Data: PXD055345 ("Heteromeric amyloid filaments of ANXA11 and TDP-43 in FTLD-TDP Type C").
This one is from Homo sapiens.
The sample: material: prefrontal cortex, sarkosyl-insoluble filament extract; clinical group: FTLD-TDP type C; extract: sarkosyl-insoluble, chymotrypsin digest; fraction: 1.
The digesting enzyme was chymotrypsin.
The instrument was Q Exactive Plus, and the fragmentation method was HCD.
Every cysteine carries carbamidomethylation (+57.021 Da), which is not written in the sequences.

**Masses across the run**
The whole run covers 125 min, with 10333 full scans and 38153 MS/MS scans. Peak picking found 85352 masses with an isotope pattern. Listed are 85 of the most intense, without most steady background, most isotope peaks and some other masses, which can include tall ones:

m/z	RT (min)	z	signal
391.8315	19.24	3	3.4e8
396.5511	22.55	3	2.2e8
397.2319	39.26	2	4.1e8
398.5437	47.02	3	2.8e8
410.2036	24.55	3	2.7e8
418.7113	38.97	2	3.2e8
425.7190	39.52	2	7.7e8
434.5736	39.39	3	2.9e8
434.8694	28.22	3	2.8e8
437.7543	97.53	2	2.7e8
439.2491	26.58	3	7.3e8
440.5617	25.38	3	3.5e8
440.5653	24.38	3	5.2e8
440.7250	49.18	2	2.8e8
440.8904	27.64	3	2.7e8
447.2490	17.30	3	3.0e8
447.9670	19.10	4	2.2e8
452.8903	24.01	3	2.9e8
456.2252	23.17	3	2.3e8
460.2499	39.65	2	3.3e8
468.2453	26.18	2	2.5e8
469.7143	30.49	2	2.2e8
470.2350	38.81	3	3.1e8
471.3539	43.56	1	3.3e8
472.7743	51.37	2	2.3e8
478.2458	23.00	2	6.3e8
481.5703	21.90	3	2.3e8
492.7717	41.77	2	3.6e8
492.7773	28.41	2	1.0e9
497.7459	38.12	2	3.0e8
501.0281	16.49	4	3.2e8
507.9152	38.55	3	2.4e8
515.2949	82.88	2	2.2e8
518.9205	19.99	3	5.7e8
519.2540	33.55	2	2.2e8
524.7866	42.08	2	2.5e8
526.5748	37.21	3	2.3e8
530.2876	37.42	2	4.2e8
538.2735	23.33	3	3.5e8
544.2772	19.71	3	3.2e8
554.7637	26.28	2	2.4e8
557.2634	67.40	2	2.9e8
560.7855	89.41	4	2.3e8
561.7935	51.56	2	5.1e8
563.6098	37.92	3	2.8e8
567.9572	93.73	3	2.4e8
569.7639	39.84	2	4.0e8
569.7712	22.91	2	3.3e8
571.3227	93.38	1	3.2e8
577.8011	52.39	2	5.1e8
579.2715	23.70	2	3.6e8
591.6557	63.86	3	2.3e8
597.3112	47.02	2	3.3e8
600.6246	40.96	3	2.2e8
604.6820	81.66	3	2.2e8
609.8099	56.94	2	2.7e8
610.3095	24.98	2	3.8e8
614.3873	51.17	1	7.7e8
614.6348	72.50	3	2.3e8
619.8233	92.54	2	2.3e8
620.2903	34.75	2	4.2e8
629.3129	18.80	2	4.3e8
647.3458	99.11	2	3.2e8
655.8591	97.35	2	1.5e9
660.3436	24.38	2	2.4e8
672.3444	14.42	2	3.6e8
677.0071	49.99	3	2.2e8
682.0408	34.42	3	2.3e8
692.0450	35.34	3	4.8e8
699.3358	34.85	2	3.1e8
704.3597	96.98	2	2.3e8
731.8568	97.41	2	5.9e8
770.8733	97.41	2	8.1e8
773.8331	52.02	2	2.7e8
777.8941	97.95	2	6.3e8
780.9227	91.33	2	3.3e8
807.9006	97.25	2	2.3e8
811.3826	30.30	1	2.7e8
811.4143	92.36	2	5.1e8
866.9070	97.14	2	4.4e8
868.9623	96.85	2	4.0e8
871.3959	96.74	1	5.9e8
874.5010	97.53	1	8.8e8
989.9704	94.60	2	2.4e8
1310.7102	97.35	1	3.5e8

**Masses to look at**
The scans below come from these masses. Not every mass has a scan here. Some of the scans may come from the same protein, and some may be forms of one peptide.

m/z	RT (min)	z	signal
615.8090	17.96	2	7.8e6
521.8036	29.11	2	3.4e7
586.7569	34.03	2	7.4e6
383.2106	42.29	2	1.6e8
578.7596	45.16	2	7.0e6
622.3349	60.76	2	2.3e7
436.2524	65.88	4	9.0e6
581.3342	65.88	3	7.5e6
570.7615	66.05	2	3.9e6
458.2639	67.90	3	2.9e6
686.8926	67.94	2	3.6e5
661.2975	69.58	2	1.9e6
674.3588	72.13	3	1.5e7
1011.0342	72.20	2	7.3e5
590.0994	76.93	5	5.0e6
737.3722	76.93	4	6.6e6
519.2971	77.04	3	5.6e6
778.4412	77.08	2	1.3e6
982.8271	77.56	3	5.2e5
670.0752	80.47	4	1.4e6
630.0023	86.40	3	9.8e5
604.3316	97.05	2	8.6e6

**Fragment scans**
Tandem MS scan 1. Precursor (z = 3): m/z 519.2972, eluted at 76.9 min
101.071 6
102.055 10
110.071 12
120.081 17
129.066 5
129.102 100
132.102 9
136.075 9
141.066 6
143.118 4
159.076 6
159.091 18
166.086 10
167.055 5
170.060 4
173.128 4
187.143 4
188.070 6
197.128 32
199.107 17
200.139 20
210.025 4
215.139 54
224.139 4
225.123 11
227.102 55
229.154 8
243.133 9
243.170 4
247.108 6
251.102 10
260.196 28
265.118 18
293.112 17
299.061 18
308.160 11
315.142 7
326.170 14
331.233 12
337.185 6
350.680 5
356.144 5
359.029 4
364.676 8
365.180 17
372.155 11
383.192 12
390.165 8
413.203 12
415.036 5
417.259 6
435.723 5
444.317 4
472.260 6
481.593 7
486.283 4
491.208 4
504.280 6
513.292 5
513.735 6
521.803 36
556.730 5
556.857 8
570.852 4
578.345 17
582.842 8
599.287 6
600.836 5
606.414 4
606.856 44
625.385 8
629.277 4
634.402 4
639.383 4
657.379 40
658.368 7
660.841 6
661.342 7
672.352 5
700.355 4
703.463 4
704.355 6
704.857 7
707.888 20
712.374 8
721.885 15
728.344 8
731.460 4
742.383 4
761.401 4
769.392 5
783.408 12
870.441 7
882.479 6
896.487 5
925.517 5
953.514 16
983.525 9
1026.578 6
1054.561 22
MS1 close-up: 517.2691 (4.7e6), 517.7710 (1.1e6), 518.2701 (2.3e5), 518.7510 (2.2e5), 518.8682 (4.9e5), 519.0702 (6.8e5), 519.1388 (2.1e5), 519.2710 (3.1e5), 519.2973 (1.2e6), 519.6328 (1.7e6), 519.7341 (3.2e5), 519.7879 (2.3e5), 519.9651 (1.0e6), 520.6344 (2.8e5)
Sequence: ELTGLARGGEQLAKL
Confidence: confident
Source protein: V-type proton ATPase subunit D (ATP6V1D, Q9Y5K8)
Fragment matches:
Q immonium: 101.071
a1: 102.055
y1: 132.102
a2: 215.139
b2-H2O: 225.123
b2: 243.133
y2-NH3: 243.170
y2: 260.196
b3-H2O: 326.170
y3: 331.233
b4-H2O: 383.192
y4: 444.317
y9^2: 486.283
p-H2O^3: 513.292
y10^2: 521.803
y11^2: 578.345
y12^2: 606.856
y13^2: 657.379

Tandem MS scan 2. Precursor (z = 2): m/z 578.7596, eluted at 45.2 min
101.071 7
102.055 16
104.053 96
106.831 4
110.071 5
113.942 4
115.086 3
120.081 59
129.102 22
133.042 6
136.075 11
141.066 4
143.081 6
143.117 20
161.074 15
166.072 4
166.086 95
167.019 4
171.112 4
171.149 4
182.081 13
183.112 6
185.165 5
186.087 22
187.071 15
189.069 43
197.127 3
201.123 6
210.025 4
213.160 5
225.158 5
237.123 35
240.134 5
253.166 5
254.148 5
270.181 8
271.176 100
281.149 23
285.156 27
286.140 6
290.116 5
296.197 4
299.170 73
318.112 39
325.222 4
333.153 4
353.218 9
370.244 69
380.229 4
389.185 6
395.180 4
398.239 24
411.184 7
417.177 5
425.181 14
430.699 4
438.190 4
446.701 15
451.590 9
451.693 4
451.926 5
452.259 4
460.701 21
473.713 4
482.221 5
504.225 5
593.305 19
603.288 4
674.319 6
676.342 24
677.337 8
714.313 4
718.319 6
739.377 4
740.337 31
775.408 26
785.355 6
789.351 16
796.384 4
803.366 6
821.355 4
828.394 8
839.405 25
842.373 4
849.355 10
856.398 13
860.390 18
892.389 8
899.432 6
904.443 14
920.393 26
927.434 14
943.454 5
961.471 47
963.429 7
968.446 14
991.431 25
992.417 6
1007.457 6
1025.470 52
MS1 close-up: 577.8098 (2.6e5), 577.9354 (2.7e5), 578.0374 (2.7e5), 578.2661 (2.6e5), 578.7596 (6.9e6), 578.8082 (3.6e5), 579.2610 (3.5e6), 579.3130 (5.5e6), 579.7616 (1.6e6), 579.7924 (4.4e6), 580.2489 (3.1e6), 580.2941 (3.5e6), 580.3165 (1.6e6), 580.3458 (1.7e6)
Sequence: MGEVM(+15.99)REAAF
Confidence: confident
Source protein: V-type proton ATPase subunit D (ATP6V1D, Q9Y5K8)
Fragment matches:
E immonium: 102.055
M immonium: 104.053
int. AA-CO: 115.086
F immonium: 120.081
int. AA: 143.081
a2: 161.074
y1: 166.086
int. GE: 187.071
b2: 189.069
y2: 237.123
int. GEV: 286.140
a3: 290.116
b3: 318.112
a4: 389.185
b4: 417.177
b7^2: 425.181
b8-H2O^2: 451.693
b8^2: 460.701
int. M(+15.99)REA: 504.225
y5: 593.305
y6-CH4SO: 676.342
y6: 740.337
y7-CH4SO: 775.408
b7-CH4SO: 785.355
y7: 839.405
b7: 849.355
b8-CH4SO: 856.398
b8: 920.393
b9-CH4SO: 927.434
y9-CH4SO: 961.471
a9: 963.429
y8: 968.446
b9: 991.431
y9-H2O: 1007.457
y9: 1025.470

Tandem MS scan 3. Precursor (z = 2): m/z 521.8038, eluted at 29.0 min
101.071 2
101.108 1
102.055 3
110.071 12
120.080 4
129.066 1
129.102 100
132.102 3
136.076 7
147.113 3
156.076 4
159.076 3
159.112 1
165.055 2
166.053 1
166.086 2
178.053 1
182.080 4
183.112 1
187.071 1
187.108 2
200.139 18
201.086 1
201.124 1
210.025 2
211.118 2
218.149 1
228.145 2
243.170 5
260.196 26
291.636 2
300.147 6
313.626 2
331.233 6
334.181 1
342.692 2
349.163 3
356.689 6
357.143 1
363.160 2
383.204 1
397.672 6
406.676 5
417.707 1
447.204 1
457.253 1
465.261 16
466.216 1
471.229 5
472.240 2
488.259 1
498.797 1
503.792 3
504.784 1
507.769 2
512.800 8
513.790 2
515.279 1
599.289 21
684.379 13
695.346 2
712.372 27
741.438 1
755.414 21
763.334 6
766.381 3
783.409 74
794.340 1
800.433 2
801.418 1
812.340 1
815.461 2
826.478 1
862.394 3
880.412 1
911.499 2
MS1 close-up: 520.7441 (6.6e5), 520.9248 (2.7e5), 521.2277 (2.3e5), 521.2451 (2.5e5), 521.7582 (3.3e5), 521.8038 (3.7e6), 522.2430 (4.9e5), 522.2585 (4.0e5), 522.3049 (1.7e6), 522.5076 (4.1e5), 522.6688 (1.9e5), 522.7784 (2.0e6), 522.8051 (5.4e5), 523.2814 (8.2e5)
Against scan 1, this peptide measures about 513.28 Da lighter. Recurring here: scan 1's y1, y2 and y3.
Sequence: ARGGEQLAKL
Confidence: confident
Source protein: V-type proton ATPase subunit D (ATP6V1D, Q9Y5K8)
Fragment matches:
Q immonium: 101.071
K immonium: 101.108
E immonium: 102.055
y1: 132.102
int. GE-CO: 159.076
int. GE: 187.071
int. AK: 200.139
b2-NH3: 211.118
b2: 228.145
y2-NH3: 243.170
y2: 260.196
b6-NH3^2: 291.636
b6^2: 300.147
y3: 331.233
b7^2: 356.689
b8-H2O^2: 383.204
b5: 471.229
p-H2O^2: 512.800
b6: 599.289
a7: 684.379
b7-NH3: 695.346
b7: 712.372
a8: 755.414
b8-NH3: 766.381
b8: 783.409
y8: 815.461
b9: 911.499

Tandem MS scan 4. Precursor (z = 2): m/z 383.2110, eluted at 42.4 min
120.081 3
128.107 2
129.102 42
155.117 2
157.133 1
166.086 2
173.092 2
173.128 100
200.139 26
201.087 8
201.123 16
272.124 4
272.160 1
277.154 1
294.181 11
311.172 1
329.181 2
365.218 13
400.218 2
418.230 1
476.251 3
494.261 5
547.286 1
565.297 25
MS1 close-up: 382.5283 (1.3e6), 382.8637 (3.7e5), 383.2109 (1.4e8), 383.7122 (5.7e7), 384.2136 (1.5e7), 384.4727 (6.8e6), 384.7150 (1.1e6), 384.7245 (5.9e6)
Sequence: SLAEAKF
Confidence: confident
Source protein: V-type proton ATPase subunit D (ATP6V1D, Q9Y5K8)
Fragment matches:
F immonium: 120.081
y1: 166.086
int. AE-CO: 173.092
a2: 173.128
int. AK: 200.139
int. AE: 201.087
b2: 201.123
int. AEA: 272.124
b3: 272.160
y2-NH3: 277.154
y2: 294.181
int. EAK-H2O: 311.172
int. EAK: 329.181
y3: 365.218
int. AEAK: 400.218
y4-H2O: 476.251
y4: 494.261
y5-H2O: 547.286
y5: 565.297

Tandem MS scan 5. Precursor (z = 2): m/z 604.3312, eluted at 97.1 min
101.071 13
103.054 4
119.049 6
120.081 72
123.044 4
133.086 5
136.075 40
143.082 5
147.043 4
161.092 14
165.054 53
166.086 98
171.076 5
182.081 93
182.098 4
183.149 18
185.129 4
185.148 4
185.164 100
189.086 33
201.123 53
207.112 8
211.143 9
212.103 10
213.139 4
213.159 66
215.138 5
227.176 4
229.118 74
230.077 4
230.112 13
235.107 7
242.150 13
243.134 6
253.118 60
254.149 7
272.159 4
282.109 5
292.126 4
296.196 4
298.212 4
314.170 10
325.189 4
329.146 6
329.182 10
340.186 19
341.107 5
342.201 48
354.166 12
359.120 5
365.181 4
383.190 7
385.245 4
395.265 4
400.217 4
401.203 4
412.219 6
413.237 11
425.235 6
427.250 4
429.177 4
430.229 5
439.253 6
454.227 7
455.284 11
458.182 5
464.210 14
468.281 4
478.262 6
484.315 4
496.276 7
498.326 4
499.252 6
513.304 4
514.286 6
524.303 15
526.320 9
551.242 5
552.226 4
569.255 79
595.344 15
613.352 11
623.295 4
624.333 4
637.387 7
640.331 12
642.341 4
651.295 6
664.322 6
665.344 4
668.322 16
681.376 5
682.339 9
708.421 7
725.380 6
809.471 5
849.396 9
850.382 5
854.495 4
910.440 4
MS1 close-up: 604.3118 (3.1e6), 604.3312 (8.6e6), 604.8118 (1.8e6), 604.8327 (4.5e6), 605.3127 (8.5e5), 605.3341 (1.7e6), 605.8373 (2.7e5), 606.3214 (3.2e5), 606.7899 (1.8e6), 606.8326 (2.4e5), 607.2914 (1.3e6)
Sequence: LVELASLQTSF
Confidence: confident
Source protein: V-type proton ATPase subunit D (ATP6V1D, Q9Y5K8)
Fragment matches:
Q immonium: 101.071
F immonium: 120.081
y1: 166.086
a2: 185.164
b2: 213.159
y2-H2O: 235.107
y2: 253.118
int. LAS-H2O: 254.149
int. LAS: 272.159
int. ELA: 314.170
int. SLQ: 329.182
b3: 342.201
y3: 354.166
int. LASL: 385.245
int. ASLQ: 400.217
int. ELAS: 401.203
int. VELA: 413.237
int. SLQT: 430.229
b4: 455.284
y4-H2O: 464.210
a5: 498.326
b5: 526.320
b6-H2O: 595.344
b6: 613.352
y6-H2O: 664.322
y6: 682.339
b7-H2O: 708.421
b8: 854.495

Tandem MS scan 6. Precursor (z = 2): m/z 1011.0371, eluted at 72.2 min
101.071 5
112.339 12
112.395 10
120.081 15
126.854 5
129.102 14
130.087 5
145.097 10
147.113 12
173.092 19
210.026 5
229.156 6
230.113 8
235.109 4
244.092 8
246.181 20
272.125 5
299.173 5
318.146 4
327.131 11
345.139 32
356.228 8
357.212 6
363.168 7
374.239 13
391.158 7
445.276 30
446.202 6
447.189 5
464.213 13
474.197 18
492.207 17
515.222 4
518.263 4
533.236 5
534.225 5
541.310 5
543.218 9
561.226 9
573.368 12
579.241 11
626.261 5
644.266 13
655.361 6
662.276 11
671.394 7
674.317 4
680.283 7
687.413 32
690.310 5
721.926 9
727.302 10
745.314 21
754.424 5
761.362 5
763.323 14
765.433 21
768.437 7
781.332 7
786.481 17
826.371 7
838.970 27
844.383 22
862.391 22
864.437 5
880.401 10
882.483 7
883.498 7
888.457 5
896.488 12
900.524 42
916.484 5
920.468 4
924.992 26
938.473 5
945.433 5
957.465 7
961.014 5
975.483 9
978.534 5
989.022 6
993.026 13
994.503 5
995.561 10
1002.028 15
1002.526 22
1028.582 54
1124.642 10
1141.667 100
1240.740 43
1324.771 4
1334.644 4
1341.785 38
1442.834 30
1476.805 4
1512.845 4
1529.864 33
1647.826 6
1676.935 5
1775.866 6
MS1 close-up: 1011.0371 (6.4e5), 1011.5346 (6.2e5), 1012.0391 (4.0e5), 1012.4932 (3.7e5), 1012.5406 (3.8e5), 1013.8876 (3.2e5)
Sequence: TAGDFSTTVIQNVNKAQVK
Confidence: confident
Source protein: V-type proton ATPase subunit D (ATP6V1D, Q9Y5K8)
Fragment matches:
Q immonium: 101.071
F immonium: 120.081
y1-H2O: 129.102
y1-NH3: 130.087
a2: 145.097
y1: 147.113
b2: 173.092
y2-NH3: 229.156
b3: 230.113
int. FS: 235.109
int. AGD: 244.092
y2: 246.181
int. AQV: 299.173
b4-H2O: 327.131
b4: 345.139
y3-H2O: 356.228
y3-NH3: 357.212
y3: 374.239
int. AGDF: 391.158
y4: 445.276
a5: 464.213
b5-H2O: 474.197
b5: 492.207
b6-H2O: 561.226
y5: 573.368
b6: 579.241
b7-H2O: 662.276
y12^2: 671.394
b7: 680.283
y6: 687.413
y13^2: 721.926
b8-H2O: 763.323
y14^2: 765.433
b8: 781.332
y7: 786.481
y15^2: 838.970
b9-H2O: 862.391
b9: 880.401
y8-NH3: 883.498
y16^2: 896.488
y8: 900.524
y17-NH3^2: 916.484
y17^2: 924.992
b10-H2O: 975.483
p-H2O^2: 1002.028
p-NH3^2: 1002.526
y9: 1028.582
y10-NH3: 1124.642
y10: 1141.667
y11: 1240.740
b13: 1334.644
y12: 1341.785
y13: 1442.834
y14-NH3: 1512.845
y14: 1529.864
b16: 1647.826
y15: 1676.935

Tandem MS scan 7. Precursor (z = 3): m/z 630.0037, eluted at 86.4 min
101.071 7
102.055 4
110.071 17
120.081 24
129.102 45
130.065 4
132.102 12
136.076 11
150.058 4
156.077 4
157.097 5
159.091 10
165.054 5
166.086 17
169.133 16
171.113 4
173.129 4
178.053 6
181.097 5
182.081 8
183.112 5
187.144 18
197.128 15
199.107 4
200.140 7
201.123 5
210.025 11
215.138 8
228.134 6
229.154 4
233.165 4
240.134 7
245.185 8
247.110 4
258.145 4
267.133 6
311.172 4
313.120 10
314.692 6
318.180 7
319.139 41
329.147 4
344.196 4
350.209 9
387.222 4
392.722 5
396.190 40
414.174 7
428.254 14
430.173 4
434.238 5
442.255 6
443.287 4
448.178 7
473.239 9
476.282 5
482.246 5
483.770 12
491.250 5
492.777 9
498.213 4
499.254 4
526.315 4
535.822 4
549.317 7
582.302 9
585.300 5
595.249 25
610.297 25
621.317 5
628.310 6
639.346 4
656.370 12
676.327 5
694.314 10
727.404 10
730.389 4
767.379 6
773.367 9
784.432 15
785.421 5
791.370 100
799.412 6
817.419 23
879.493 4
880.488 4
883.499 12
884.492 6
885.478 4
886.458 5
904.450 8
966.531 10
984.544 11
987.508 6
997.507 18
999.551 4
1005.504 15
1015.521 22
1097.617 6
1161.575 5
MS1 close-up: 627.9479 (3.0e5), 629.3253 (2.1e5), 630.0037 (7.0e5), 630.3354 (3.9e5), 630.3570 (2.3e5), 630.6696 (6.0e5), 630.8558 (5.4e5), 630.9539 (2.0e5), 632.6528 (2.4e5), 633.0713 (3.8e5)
Sequence: AKKDNVAGVTLPVFEHY
Confidence: confident
Source protein: V-type proton ATPase subunit D (ATP6V1D, Q9Y5K8)
Fragment matches:
E immonium: 102.055
H immonium: 110.071
F immonium: 120.081
int. GV-CO: 129.102
Y immonium: 136.076
int. GV: 157.097
int. PV-CO: 169.133
int. VA: 171.113
int. VT-CO: 173.129
y1: 182.081
b2-NH3: 183.112
int. TL-CO: 187.144
int. PV: 197.128
b2: 200.140
int. VT: 201.123
int. TL: 215.138
int. VAG: 228.134
int. GVT-H2O: 240.134
int. GVT: 258.145
y2: 319.139
int. DNV: 329.147
int. PVF: 344.196
b8^2: 392.722
y6^2: 396.190
int. FEH: 414.174
y3-H2O: 430.173
b9^2: 442.255
y3: 448.178
int. PVFE: 473.239
b10-H2O^2: 483.770
b10^2: 492.777
b11^2: 549.317
y4: 595.249
int. PVFEH: 610.297
b6-NH3: 639.346
b6: 656.370
y5: 694.314
b7: 727.404
y6-H2O: 773.367
b8: 784.432
b15^2: 785.421
y6: 791.370
b9: 883.499
y7-H2O: 886.458
y7: 904.450
b10-H2O: 966.531
b10: 984.544
y8-H2O: 987.508
y8: 1005.504
b11: 1097.617
y10: 1161.575

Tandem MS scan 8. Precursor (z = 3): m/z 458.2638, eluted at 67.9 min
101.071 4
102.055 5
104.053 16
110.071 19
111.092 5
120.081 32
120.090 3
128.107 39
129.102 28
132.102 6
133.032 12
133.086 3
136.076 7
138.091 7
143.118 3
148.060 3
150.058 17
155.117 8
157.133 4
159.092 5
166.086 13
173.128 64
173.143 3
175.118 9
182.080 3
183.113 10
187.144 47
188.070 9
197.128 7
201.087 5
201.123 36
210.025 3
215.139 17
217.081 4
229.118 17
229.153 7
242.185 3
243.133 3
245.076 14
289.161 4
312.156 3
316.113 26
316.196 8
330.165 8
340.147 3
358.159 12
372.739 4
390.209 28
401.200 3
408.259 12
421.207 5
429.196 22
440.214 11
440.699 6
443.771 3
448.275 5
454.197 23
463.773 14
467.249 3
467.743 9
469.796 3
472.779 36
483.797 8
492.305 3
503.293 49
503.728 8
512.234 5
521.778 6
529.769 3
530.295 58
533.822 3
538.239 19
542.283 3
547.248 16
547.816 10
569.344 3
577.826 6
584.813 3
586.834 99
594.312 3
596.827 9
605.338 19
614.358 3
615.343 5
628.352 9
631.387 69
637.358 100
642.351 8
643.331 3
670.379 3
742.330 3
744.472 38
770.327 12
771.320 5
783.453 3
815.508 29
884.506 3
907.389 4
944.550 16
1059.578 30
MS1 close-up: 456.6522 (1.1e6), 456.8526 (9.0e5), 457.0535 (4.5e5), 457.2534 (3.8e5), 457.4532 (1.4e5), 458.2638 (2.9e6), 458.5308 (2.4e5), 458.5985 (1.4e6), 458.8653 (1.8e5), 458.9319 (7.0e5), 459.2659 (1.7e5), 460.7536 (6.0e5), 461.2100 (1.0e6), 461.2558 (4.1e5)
Sequence: VTLDEAIKITNR
Confidence: confident
Source protein: V-type proton ATPase subunit D (ATP6V1D, Q9Y5K8)
Fragment matches:
E immonium: 102.055
a2: 173.128
y1: 175.118
b2-H2O: 183.113
int. TL-CO: 187.144
int. TL-H2O: 197.128
int. EA: 201.087
b2: 201.123
int. TL: 215.139
int. DE-CO: 217.081
int. LD: 229.118
int. IK: 242.185
int. DE: 245.076
y2: 289.161
int. TLD-H2O: 312.156
int. DEA: 316.113
y5^2: 316.196
int. TLD: 330.165
int. LDE-H2O: 340.147
int. LDE: 358.159
y6^2: 372.739
y3: 390.209
y7^2: 408.259
int. LDEA: 429.196
y8-H2O^2: 463.773
y8^2: 472.779
y4: 503.293
y9-NH3^2: 521.778
y9^2: 530.295
y10-H2O^2: 577.826
y10^2: 586.834
y5-NH3: 614.358
y11-H2O^2: 628.352
y5: 631.387
y11^2: 637.358
y6: 744.472
y7: 815.508
y8: 944.550
y9: 1059.578

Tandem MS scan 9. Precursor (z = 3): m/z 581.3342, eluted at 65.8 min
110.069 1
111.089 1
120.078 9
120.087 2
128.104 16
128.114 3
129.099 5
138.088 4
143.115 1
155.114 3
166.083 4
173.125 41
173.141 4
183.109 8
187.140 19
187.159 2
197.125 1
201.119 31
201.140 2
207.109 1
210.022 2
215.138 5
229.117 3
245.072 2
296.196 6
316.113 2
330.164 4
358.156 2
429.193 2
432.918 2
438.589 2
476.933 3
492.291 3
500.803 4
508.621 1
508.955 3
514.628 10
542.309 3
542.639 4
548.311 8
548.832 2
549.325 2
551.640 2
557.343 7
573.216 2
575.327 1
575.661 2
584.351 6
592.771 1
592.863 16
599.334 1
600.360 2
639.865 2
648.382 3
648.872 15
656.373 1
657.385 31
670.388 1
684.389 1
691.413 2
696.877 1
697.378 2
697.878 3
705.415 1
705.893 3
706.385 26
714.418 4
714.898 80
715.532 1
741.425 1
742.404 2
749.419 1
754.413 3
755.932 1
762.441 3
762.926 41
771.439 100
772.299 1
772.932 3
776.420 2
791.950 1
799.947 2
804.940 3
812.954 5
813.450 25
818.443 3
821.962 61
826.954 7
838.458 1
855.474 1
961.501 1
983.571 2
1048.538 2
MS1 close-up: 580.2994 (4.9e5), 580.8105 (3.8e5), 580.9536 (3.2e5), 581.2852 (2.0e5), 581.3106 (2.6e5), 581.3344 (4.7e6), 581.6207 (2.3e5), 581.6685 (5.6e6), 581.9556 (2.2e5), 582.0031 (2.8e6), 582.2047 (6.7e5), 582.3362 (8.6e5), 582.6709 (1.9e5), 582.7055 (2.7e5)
Against scan 8, the neutral mass is about 369.21 Da heavier. Shifted by that mass, divided by the ion's charge: that scan's y5^2 to 500.803 (y8^2 here), y6^2 to 557.343 (y9^2 here), y7^2 to 592.863 (y10^2 here), y8^2 to 657.385 (y11^2 here), y9^2 to 714.898 (y12^2 here).
Sequence: VTLDEAIKITNRRVN
Confidence: confident
Source protein: V-type proton ATPase subunit D (ATP6V1D, Q9Y5K8)
Fragment matches:
int. TL: 215.138
int. LD: 229.117
b3-H2O: 296.196
int. DEA: 316.113
int. TLD: 330.164
int. LDEA: 429.193
y12^3: 476.933
b9^2: 492.291
y8^2: 500.803
y13^3: 514.628
y14^3: 548.311
y9-NH3^2: 548.832
y9^2: 557.343
p-H2O^3: 575.327
p-NH3^3: 575.661
y10-NH3^2: 584.351
y10^2: 592.863
y11-H2O^2: 648.382
y11-NH3^2: 648.872
y11^2: 657.385
y12-H2O^2: 705.893
y12-NH3^2: 706.385
y12^2: 714.898
b13^2: 755.932
y13-H2O^2: 762.441
y13-NH3^2: 762.926
y13^2: 771.439
y14-H2O^2: 812.954
y14-NH3^2: 813.450
y14^2: 821.962
y7-NH3: 855.474
b9: 983.571

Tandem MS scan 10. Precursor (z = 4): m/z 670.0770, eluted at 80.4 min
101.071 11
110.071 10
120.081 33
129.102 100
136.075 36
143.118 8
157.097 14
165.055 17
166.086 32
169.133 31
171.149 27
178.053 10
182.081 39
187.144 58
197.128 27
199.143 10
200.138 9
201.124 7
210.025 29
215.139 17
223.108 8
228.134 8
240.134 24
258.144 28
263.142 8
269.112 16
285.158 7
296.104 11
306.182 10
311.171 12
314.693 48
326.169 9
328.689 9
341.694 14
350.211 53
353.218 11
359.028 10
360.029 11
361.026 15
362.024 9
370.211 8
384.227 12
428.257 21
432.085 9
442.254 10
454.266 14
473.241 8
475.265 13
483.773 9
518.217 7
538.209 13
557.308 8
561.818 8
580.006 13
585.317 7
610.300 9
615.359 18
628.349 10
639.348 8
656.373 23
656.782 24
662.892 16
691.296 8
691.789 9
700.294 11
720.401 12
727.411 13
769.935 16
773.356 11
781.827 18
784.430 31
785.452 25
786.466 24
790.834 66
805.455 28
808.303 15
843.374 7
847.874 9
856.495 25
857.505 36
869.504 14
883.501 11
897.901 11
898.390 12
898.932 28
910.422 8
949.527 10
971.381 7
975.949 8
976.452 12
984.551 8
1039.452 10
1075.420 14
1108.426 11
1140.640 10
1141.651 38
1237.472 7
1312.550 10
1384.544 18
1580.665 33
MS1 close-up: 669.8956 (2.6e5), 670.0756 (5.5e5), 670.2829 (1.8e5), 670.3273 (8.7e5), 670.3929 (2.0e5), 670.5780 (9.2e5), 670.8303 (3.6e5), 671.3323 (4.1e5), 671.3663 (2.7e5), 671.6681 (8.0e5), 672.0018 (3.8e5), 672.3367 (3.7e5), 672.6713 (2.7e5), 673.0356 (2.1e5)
Compared with scan 7, the neutral mass is about 789.29 Da heavier. Shared peaks include that scan's b2, b6, b7, b8, b9, b9^2, b10 and y1. Moved by the same mass, divided by the ion's charge: scan 7's y2 to 1108.426 (y9 here), y3 to 1237.472 (y10 here), y4 to 1384.544 (y11 here), y6 to 1580.665 (y13 here), y6^2 to 790.834 (y13^2 here).
Sequence: AKKDNVAGVTLPVFEHYHEGTDSY
Confidence: confident
Source protein: V-type proton ATPase subunit D (ATP6V1D, Q9Y5K8)
Fragment matches:
H immonium: 110.071
F immonium: 120.081
Y immonium: 136.075
y1: 182.081
b2: 200.138
int. VAG: 228.134
int. GVT-H2O: 240.134
int. GVT: 258.144
y2: 269.112
int. NVA: 285.158
b6^2: 328.689
b9^2: 442.254
int. PVFE: 473.241
b10-H2O^2: 483.773
b5: 557.308
int. PVFEH: 610.300
b6-NH3: 639.348
b6: 656.373
b7: 727.411
int. PVFEHY: 773.356
y13-H2O^2: 781.827
b8: 784.430
y13^2: 790.834
y7: 808.303
b9: 883.501
y15^2: 897.901
y8: 971.381
y17^2: 975.949
y17^2 13C: 976.452
b10: 984.551
y9: 1108.426
y10: 1237.472
y11: 1384.544
y13: 1580.665

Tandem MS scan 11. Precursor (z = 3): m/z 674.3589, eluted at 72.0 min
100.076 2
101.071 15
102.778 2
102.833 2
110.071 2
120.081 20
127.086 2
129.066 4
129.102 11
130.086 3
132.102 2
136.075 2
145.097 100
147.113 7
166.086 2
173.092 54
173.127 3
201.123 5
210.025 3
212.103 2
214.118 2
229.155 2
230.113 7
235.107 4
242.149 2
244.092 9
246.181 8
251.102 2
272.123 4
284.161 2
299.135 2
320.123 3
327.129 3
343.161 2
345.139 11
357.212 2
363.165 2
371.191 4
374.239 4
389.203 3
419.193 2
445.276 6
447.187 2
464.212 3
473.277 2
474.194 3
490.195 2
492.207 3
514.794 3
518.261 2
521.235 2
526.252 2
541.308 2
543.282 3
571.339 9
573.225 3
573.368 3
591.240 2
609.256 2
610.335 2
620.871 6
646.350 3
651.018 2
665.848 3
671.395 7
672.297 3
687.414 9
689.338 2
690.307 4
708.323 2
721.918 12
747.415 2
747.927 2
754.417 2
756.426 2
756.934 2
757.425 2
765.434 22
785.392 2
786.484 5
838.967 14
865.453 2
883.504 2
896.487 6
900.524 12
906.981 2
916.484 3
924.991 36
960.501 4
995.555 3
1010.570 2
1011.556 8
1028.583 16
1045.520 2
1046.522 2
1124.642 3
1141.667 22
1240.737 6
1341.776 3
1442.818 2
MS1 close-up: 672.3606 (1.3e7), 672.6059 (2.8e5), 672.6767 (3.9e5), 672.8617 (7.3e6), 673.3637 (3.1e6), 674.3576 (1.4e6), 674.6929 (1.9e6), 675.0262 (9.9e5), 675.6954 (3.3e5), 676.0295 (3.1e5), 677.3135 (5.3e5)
The same neutral mass as scan 6, at another charge and at about the same time. Recurring here: that scan's y12, y12^2, y13, y13^2, y14^2, y15^2, y16^2 and y17^2.
Sequence: TAGDFSTTVIQNVNKAQVK
Confidence: confident
Source protein: V-type proton ATPase subunit D (ATP6V1D, Q9Y5K8)
Fragment matches:
Q immonium: 101.071
F immonium: 120.081
int. AG: 129.066
y1-H2O: 129.102
y1-NH3: 130.086
a2: 145.097
y1: 147.113
b2: 173.092
int. TV-CO: 173.127
int. TV: 201.123
b3-H2O: 212.103
int. NV: 214.118
y2-NH3: 229.155
b3: 230.113
int. FS: 235.107
int. IQ: 242.149
int. AGD: 244.092
y2: 246.181
int. GDF: 320.123
b4-H2O: 327.129
b4: 345.139
y3-NH3: 357.212
y3: 374.239
int. STTV: 389.203
y4: 445.276
a5: 464.212
b5-H2O: 474.194
b5: 492.207
y9^2: 514.794
y10^2: 571.339
y5: 573.368
y11^2: 620.871
y12^2: 671.395
y6: 687.414
y13^2: 721.918
y14-H2O^2: 756.426
y14-H2O^2 13C: 756.934
y14^2: 765.434
y7: 786.484
y15^2: 838.967
y8-NH3: 883.504
y16^2: 896.487
y8: 900.524
y17-NH3^2: 916.484
y17^2: 924.991
y9-NH3: 1011.556
y9: 1028.583
y10-NH3: 1124.642
y10: 1141.667
y11: 1240.737
y12: 1341.776
y13: 1442.818

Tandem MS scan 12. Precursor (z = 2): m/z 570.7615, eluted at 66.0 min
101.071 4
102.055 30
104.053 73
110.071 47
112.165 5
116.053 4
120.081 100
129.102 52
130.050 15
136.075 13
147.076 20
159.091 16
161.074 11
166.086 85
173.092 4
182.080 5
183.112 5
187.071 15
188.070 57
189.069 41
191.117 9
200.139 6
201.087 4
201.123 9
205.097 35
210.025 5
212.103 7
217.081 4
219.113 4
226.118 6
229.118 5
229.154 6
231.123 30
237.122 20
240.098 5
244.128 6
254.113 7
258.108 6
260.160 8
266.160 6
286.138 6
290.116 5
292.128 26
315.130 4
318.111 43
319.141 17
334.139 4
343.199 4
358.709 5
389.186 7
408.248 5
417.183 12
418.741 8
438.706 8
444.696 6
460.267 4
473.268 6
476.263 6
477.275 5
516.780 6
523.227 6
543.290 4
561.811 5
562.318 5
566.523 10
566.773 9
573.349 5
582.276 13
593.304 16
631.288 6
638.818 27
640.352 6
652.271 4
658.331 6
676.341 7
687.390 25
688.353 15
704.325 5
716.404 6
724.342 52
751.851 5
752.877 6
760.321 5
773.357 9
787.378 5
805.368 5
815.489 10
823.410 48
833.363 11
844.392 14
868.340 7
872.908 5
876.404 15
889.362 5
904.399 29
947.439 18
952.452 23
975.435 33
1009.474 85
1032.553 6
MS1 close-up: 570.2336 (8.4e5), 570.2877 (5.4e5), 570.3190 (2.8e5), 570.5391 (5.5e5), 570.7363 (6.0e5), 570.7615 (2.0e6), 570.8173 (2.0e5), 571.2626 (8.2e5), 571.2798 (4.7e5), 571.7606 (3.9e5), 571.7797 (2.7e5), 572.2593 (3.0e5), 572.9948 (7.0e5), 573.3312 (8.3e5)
Relative to scan 2, this peptide measures about 16.00 Da lighter. Shared peaks include that scan's b2, b3, b4, y1, y2 and y5. Shifted by that mass: scan 2's b7 to 833.363, b8 to 904.399, b9 to 975.435, y6 to 724.342, y7 to 823.410.
Sequence: MGEVMREAAF
Confidence: confident
Source protein: V-type proton ATPase subunit D (ATP6V1D, Q9Y5K8)
Fragment matches:
E immonium: 102.055
M immonium: 104.053
F immonium: 120.081
a2: 161.074
y1: 166.086
int. EA-CO: 173.092
int. GE: 187.071
b2: 189.069
int. EA: 201.087
int. EV-CO: 201.123
y2-H2O: 219.113
int. EV: 229.118
y2: 237.122
int. GEV: 286.138
a3: 290.116
b3: 318.111
a4: 389.186
b4: 417.183
y5: 593.304
b6: 704.325
y6: 724.342
a7: 805.368
y7: 823.410
b7: 833.363
a8: 876.404
b8: 904.399
a9: 947.439
y8: 952.452
b9: 975.435
y9: 1009.474

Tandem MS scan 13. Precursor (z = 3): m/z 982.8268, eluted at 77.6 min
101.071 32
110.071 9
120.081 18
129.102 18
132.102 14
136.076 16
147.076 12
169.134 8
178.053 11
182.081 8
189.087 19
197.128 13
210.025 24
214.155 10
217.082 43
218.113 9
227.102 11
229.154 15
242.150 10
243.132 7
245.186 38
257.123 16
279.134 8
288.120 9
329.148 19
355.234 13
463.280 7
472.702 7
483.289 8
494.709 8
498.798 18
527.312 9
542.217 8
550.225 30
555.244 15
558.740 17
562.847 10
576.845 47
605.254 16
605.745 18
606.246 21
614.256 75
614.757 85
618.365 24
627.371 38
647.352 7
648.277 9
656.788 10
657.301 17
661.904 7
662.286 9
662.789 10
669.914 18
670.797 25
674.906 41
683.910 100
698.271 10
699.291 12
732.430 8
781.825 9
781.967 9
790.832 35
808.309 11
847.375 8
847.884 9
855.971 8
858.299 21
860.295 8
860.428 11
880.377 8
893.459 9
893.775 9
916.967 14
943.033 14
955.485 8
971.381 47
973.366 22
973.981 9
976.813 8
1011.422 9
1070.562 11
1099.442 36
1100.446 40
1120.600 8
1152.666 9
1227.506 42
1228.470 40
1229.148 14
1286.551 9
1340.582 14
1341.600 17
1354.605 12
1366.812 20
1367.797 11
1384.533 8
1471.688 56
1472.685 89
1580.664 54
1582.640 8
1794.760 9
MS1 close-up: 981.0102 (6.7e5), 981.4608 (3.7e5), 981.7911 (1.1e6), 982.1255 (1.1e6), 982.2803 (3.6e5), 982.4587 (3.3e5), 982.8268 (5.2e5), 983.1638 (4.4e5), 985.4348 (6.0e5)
Relative to scan 10, this peptide measures about 269.18 Da heavier. Shared peaks include that scan's y1, y7, y8, y11, y13 and y13^2. Moved by the same mass, divided by the ion's charge: scan 10's b6^2 to 463.280 (b8^2 here), b9 to 1152.666 (b11 here), b9^2 to 576.845 (b11^2 here).
Sequence: IRAKKDNVAGVTLPVFEHYHEGTDSY
Confidence: fairly confident
Source protein: V-type proton ATPase subunit D (ATP6V1D, Q9Y5K8)
Fragment matches:
H immonium: 110.071
F immonium: 120.081
Y immonium: 136.076
y1: 182.081
int. EGT: 288.120
b8^2: 463.280
b9^2: 498.798
b10^2: 527.312
y5: 542.217
b11^2: 576.845
b12-H2O^2: 618.365
b12^2: 627.371
b13-H2O^2: 674.906
b13^2: 683.910
b14^2: 732.430
y13-H2O^2: 781.825
b15^2: 781.967
y13^2: 790.832
y7: 808.309
y14^2: 847.375
y14^2 13C: 847.884
y8: 971.381
p-H2O^3: 976.813
b11: 1152.666
b13: 1366.812
y11: 1384.533
y13: 1580.664

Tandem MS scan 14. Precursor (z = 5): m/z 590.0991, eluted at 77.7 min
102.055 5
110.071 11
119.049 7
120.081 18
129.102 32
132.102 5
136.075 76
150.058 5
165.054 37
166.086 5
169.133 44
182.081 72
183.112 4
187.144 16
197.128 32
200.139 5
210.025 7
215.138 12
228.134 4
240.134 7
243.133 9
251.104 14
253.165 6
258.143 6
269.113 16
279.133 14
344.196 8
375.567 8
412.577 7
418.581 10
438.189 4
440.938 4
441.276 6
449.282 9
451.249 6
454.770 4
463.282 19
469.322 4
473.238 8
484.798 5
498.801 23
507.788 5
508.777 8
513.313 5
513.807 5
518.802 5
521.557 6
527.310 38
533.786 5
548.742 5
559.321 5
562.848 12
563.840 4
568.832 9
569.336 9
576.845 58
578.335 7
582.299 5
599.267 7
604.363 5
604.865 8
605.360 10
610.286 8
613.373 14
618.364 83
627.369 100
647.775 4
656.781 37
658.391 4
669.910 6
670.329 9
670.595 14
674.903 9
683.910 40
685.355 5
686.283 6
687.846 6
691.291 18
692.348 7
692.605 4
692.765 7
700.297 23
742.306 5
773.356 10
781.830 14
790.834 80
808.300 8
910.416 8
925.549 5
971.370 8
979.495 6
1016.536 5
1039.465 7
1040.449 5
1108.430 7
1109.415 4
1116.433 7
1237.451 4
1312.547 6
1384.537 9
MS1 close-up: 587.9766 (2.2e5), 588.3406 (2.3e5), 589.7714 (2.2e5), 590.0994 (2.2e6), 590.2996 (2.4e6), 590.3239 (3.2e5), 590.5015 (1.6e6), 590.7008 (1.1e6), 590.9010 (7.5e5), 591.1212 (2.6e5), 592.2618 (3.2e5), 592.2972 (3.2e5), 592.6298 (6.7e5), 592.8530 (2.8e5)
Same neutral mass as scan 13, in a different charge state and at about the same time. Shared peaks include scan 13's b11^2, b12^2, b13^2, y1, y7, y8, y11 and y13^2.
Sequence: IRAKKDNVAGVTLPVFEHYHEGTDSY
Confidence: confident
Source protein: V-type proton ATPase subunit D (ATP6V1D, Q9Y5K8)
Fragment matches:
E immonium: 102.055
H immonium: 110.071
F immonium: 120.081
Y immonium: 136.075
int. PV-CO: 169.133
y1: 182.081
int. TL-CO: 187.144
int. PV: 197.128
int. AK: 200.139
int. TL: 215.138
int. VAG: 228.134
int. GVT-H2O: 240.134
y2-H2O: 251.104
b2-NH3: 253.165
int. GVT: 258.143
y2: 269.113
int. PVF: 344.196
b12^3: 418.581
int. HYH: 438.189
b8-NH3^2: 454.770
b8^2: 463.282
b4: 469.322
int. PVFE: 473.238
b9^2: 498.801
b10-NH3^2: 518.802
b10^2: 527.310
b11^2: 576.845
b12-H2O^2: 618.364
b12^2: 627.369
b13-H2O^2: 674.903
b13^2: 683.910
y12^2: 742.306
int. PVFEHY: 773.356
y13-H2O^2: 781.830
y13^2: 790.834
y7: 808.300
b8: 925.549
y8: 971.370
y9: 1108.430
y11: 1384.537

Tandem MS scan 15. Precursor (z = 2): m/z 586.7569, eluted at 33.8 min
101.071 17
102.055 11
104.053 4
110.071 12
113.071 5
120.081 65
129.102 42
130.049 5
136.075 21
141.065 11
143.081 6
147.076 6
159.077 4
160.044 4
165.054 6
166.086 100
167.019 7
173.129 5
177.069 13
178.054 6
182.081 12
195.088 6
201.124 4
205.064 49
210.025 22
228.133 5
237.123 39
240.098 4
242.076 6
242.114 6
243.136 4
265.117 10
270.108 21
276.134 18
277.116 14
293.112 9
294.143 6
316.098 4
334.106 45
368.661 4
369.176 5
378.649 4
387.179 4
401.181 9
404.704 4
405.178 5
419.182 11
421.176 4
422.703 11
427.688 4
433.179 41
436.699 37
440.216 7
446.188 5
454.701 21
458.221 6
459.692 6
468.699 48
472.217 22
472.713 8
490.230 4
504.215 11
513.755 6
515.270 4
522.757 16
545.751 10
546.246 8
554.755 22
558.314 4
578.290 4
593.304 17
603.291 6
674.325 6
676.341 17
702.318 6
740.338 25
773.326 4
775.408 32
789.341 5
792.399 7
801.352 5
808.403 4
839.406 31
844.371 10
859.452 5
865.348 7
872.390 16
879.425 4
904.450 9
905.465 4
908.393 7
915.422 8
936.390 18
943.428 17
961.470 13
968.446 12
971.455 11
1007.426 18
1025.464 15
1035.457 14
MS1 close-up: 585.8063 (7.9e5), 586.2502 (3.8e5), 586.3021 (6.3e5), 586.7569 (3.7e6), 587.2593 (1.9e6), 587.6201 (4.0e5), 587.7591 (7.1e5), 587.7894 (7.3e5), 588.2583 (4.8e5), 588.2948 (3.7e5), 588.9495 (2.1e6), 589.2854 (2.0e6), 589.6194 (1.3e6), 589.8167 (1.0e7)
Against scan 2, this peptide measures about 15.99 Da heavier. The peaks in common include that scan's y1, y2, y5, y6, y7, y8 and y9. Shifted by that mass: scan 2's b2 to 205.064, b3 to 334.106, b4 to 433.179, b7 to 865.348, b8 to 936.390.
Sequence: M(+15.99)GEVM(+15.99)REAAF
Confidence: confident
Source protein: V-type proton ATPase subunit D (ATP6V1D, Q9Y5K8)
Fragment matches:
E immonium: 102.055
M immonium: 104.053
F immonium: 120.081
b2-CH4SO: 141.065
int. AA: 143.081
y1: 166.086
a2: 177.069
b2: 205.064
y2: 237.123
b3-CH4SO: 270.108
b3-H2O: 316.098
b3: 334.106
b6^2: 368.661
b4-CH4SO: 369.176
a4: 405.178
b4: 433.179
b8-H2O^2: 459.692
b8^2: 468.699
b9^2: 504.215
p-CH4SO^2: 554.755
y5: 593.304
y6-CH4SO: 676.341
y6: 740.338
y7-CH4SO: 775.408
b7-CH4SO: 801.352
y7: 839.406
b7: 865.348
b8-CH4SO: 872.390
y8-CH4SO: 904.450
a8: 908.393
b8: 936.390
b9-CH4SO: 943.428
y9-CH4SO: 961.470
y8: 968.446
b9: 1007.426
y9: 1025.464

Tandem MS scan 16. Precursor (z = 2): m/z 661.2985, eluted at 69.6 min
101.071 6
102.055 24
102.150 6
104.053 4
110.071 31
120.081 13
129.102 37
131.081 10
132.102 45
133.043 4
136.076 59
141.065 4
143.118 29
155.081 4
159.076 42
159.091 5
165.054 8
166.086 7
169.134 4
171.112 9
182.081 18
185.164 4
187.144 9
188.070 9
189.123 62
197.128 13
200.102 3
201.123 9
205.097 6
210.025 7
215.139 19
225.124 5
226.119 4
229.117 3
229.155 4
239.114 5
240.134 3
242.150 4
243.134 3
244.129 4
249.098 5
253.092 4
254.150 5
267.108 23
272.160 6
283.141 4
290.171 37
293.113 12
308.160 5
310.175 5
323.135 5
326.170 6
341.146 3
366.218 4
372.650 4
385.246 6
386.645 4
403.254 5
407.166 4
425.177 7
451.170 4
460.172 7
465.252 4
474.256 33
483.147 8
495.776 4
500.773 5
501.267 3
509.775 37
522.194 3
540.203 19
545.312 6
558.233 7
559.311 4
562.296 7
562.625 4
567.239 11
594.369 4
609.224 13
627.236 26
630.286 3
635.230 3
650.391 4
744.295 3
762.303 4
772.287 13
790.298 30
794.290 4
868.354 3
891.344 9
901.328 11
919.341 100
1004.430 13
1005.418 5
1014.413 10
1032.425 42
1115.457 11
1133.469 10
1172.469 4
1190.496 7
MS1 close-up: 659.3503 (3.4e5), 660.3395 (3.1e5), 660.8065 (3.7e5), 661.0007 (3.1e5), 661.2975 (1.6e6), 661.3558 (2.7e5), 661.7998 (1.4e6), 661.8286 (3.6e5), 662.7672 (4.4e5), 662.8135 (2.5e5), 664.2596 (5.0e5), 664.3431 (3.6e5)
Sequence: HEGTDSYELTGL
Confidence: confident
Source protein: V-type proton ATPase subunit D (ATP6V1D, Q9Y5K8)
Fragment matches:
E immonium: 102.055
H immonium: 110.071
int. GT-CO: 131.081
y1: 132.102
Y immonium: 136.076
int. GT-H2O: 141.065
int. GT: 159.076
y2-H2O: 171.112
int. LT-CO: 187.144
y2: 189.123
int. LT-H2O: 197.128
int. LT: 215.139
int. EL-H2O: 225.124
a2: 239.114
int. EL: 243.134
b2-H2O: 249.098
b2: 267.108
y3-H2O: 272.160
y3: 290.171
int. YE: 293.113
y4-H2O: 385.246
b7-H2O^2: 386.645
y4: 403.254
b4-H2O: 407.166
b4: 425.177
b8-H2O^2: 451.170
b8^2: 460.172
b5-H2O: 522.194
b5: 540.203
b10-H2O^2: 558.233
b10^2: 567.239
b6-H2O: 609.224
b6: 627.236
a7: 762.303
b7-H2O: 772.287
b7: 790.298
a8: 891.344
b8-H2O: 901.328
b8: 919.341
a9: 1004.430
b9-H2O: 1014.413
b9: 1032.425
b10-H2O: 1115.457
b10: 1133.469
b11: 1190.496

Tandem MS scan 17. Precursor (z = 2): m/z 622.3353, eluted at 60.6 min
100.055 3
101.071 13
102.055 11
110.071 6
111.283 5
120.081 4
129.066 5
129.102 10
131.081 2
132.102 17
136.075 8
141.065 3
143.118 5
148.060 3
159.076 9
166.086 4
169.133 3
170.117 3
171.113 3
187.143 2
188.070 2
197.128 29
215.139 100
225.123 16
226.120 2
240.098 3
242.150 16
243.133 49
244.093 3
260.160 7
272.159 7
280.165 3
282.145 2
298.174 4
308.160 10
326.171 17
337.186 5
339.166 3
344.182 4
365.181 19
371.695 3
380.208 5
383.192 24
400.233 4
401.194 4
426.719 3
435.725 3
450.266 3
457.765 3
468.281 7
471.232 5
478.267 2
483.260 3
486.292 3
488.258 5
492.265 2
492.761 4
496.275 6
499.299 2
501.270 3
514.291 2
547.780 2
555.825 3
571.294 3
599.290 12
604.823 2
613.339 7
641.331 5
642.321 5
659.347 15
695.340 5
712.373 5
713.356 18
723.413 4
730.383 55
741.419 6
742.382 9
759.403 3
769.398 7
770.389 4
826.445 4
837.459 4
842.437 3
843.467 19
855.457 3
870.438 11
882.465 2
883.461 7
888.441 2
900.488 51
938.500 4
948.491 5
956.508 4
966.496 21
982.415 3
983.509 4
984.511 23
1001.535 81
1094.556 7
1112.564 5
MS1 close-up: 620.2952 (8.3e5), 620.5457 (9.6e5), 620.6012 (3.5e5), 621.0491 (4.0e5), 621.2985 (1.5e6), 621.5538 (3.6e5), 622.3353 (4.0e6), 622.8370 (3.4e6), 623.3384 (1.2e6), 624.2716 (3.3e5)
Compared with scan 1, the neutral mass is about 312.21 Da lighter. The peaks in common include scan 1's b2 and y1. Moved by the same mass, divided by the ion's charge: that scan's y13^2 to 501.270 (y10^2 here).
Sequence: ELTGLARGGEQL
Confidence: confident
Source protein: V-type proton ATPase subunit D (ATP6V1D, Q9Y5K8)
Fragment matches:
Q immonium: 101.071
a1: 102.055
int. TG-CO: 131.081
y1: 132.102
int. TG-H2O: 141.065
int. GL-CO: 143.118
int. TG: 159.076
int. GL: 171.113
a2: 215.139
b2-H2O: 225.123
y2-H2O: 242.150
b2: 243.133
int. GGE: 244.093
y2: 260.160
int. LTG: 272.159
b3-H2O: 326.171
b3: 344.182
b4-H2O: 383.192
a5: 486.292
y10-H2O^2: 492.265
b10^2: 492.761
b5-H2O: 496.275
y10^2: 501.270
b5: 514.291
b11-H2O^2: 547.780
y6-H2O: 641.331
y6-NH3: 642.321
y6: 659.347
y7-H2O: 712.373
y7-NH3: 713.356
b7-H2O: 723.413
y7: 730.383
b7: 741.419
y8-NH3: 826.445
b9-H2O: 837.459
y8: 843.467
b9: 855.457
y9-NH3: 883.461
y9: 900.488
a10: 956.508
b10-H2O: 966.496
b10: 984.511
y10: 1001.535
b11-H2O: 1094.556
b11: 1112.564

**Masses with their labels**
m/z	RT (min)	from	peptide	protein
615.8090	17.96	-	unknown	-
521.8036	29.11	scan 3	ARGGEQLAKL	ATP6V1D
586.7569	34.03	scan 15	M(+15.99)GEVM(+15.99)REAAF	ATP6V1D
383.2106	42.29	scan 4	SLAEAKF	ATP6V1D
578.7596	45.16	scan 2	MGEVM(+15.99)REAAF	ATP6V1D
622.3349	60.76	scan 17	ELTGLARGGEQL	ATP6V1D
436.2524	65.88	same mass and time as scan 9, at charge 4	VTLDEAIKITNRRVN	ATP6V1D
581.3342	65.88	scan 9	VTLDEAIKITNRRVN	ATP6V1D
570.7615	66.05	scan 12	MGEVMREAAF	ATP6V1D
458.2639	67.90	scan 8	VTLDEAIKITNR	ATP6V1D
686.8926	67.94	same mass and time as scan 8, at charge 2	VTLDEAIKITNR	ATP6V1D
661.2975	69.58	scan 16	HEGTDSYELTGL	ATP6V1D
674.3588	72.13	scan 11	TAGDFSTTVIQNVNKAQVK	ATP6V1D
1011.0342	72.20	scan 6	TAGDFSTTVIQNVNKAQVK	ATP6V1D
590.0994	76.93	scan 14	IRAKKDNVAGVTLPVFEHYHEGTDSY	ATP6V1D
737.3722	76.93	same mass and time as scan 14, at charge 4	IRAKKDNVAGVTLPVFEHYHEGTDSY	ATP6V1D
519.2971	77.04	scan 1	ELTGLARGGEQLAKL	ATP6V1D
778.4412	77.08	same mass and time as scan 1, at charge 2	ELTGLARGGEQLAKL	ATP6V1D
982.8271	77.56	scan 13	IRAKKDNVAGVTLPVFEHYHEGTDSY	ATP6V1D
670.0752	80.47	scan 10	AKKDNVAGVTLPVFEHYHEGTDSY	ATP6V1D
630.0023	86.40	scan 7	AKKDNVAGVTLPVFEHY	ATP6V1D
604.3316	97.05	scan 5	LVELASLQTSF	ATP6V1D

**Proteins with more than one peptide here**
- Scans 1, 2, 3, 4, 5, 6, 7, 8, 9, 10, 11, 12, 13, 14, 15, 16 and 17: 13 peptides of V-type proton ATPase subunit D (ATP6V1D, Q9Y5K8). These scans cover residues 58-134 and 145-170 of its 247 residues.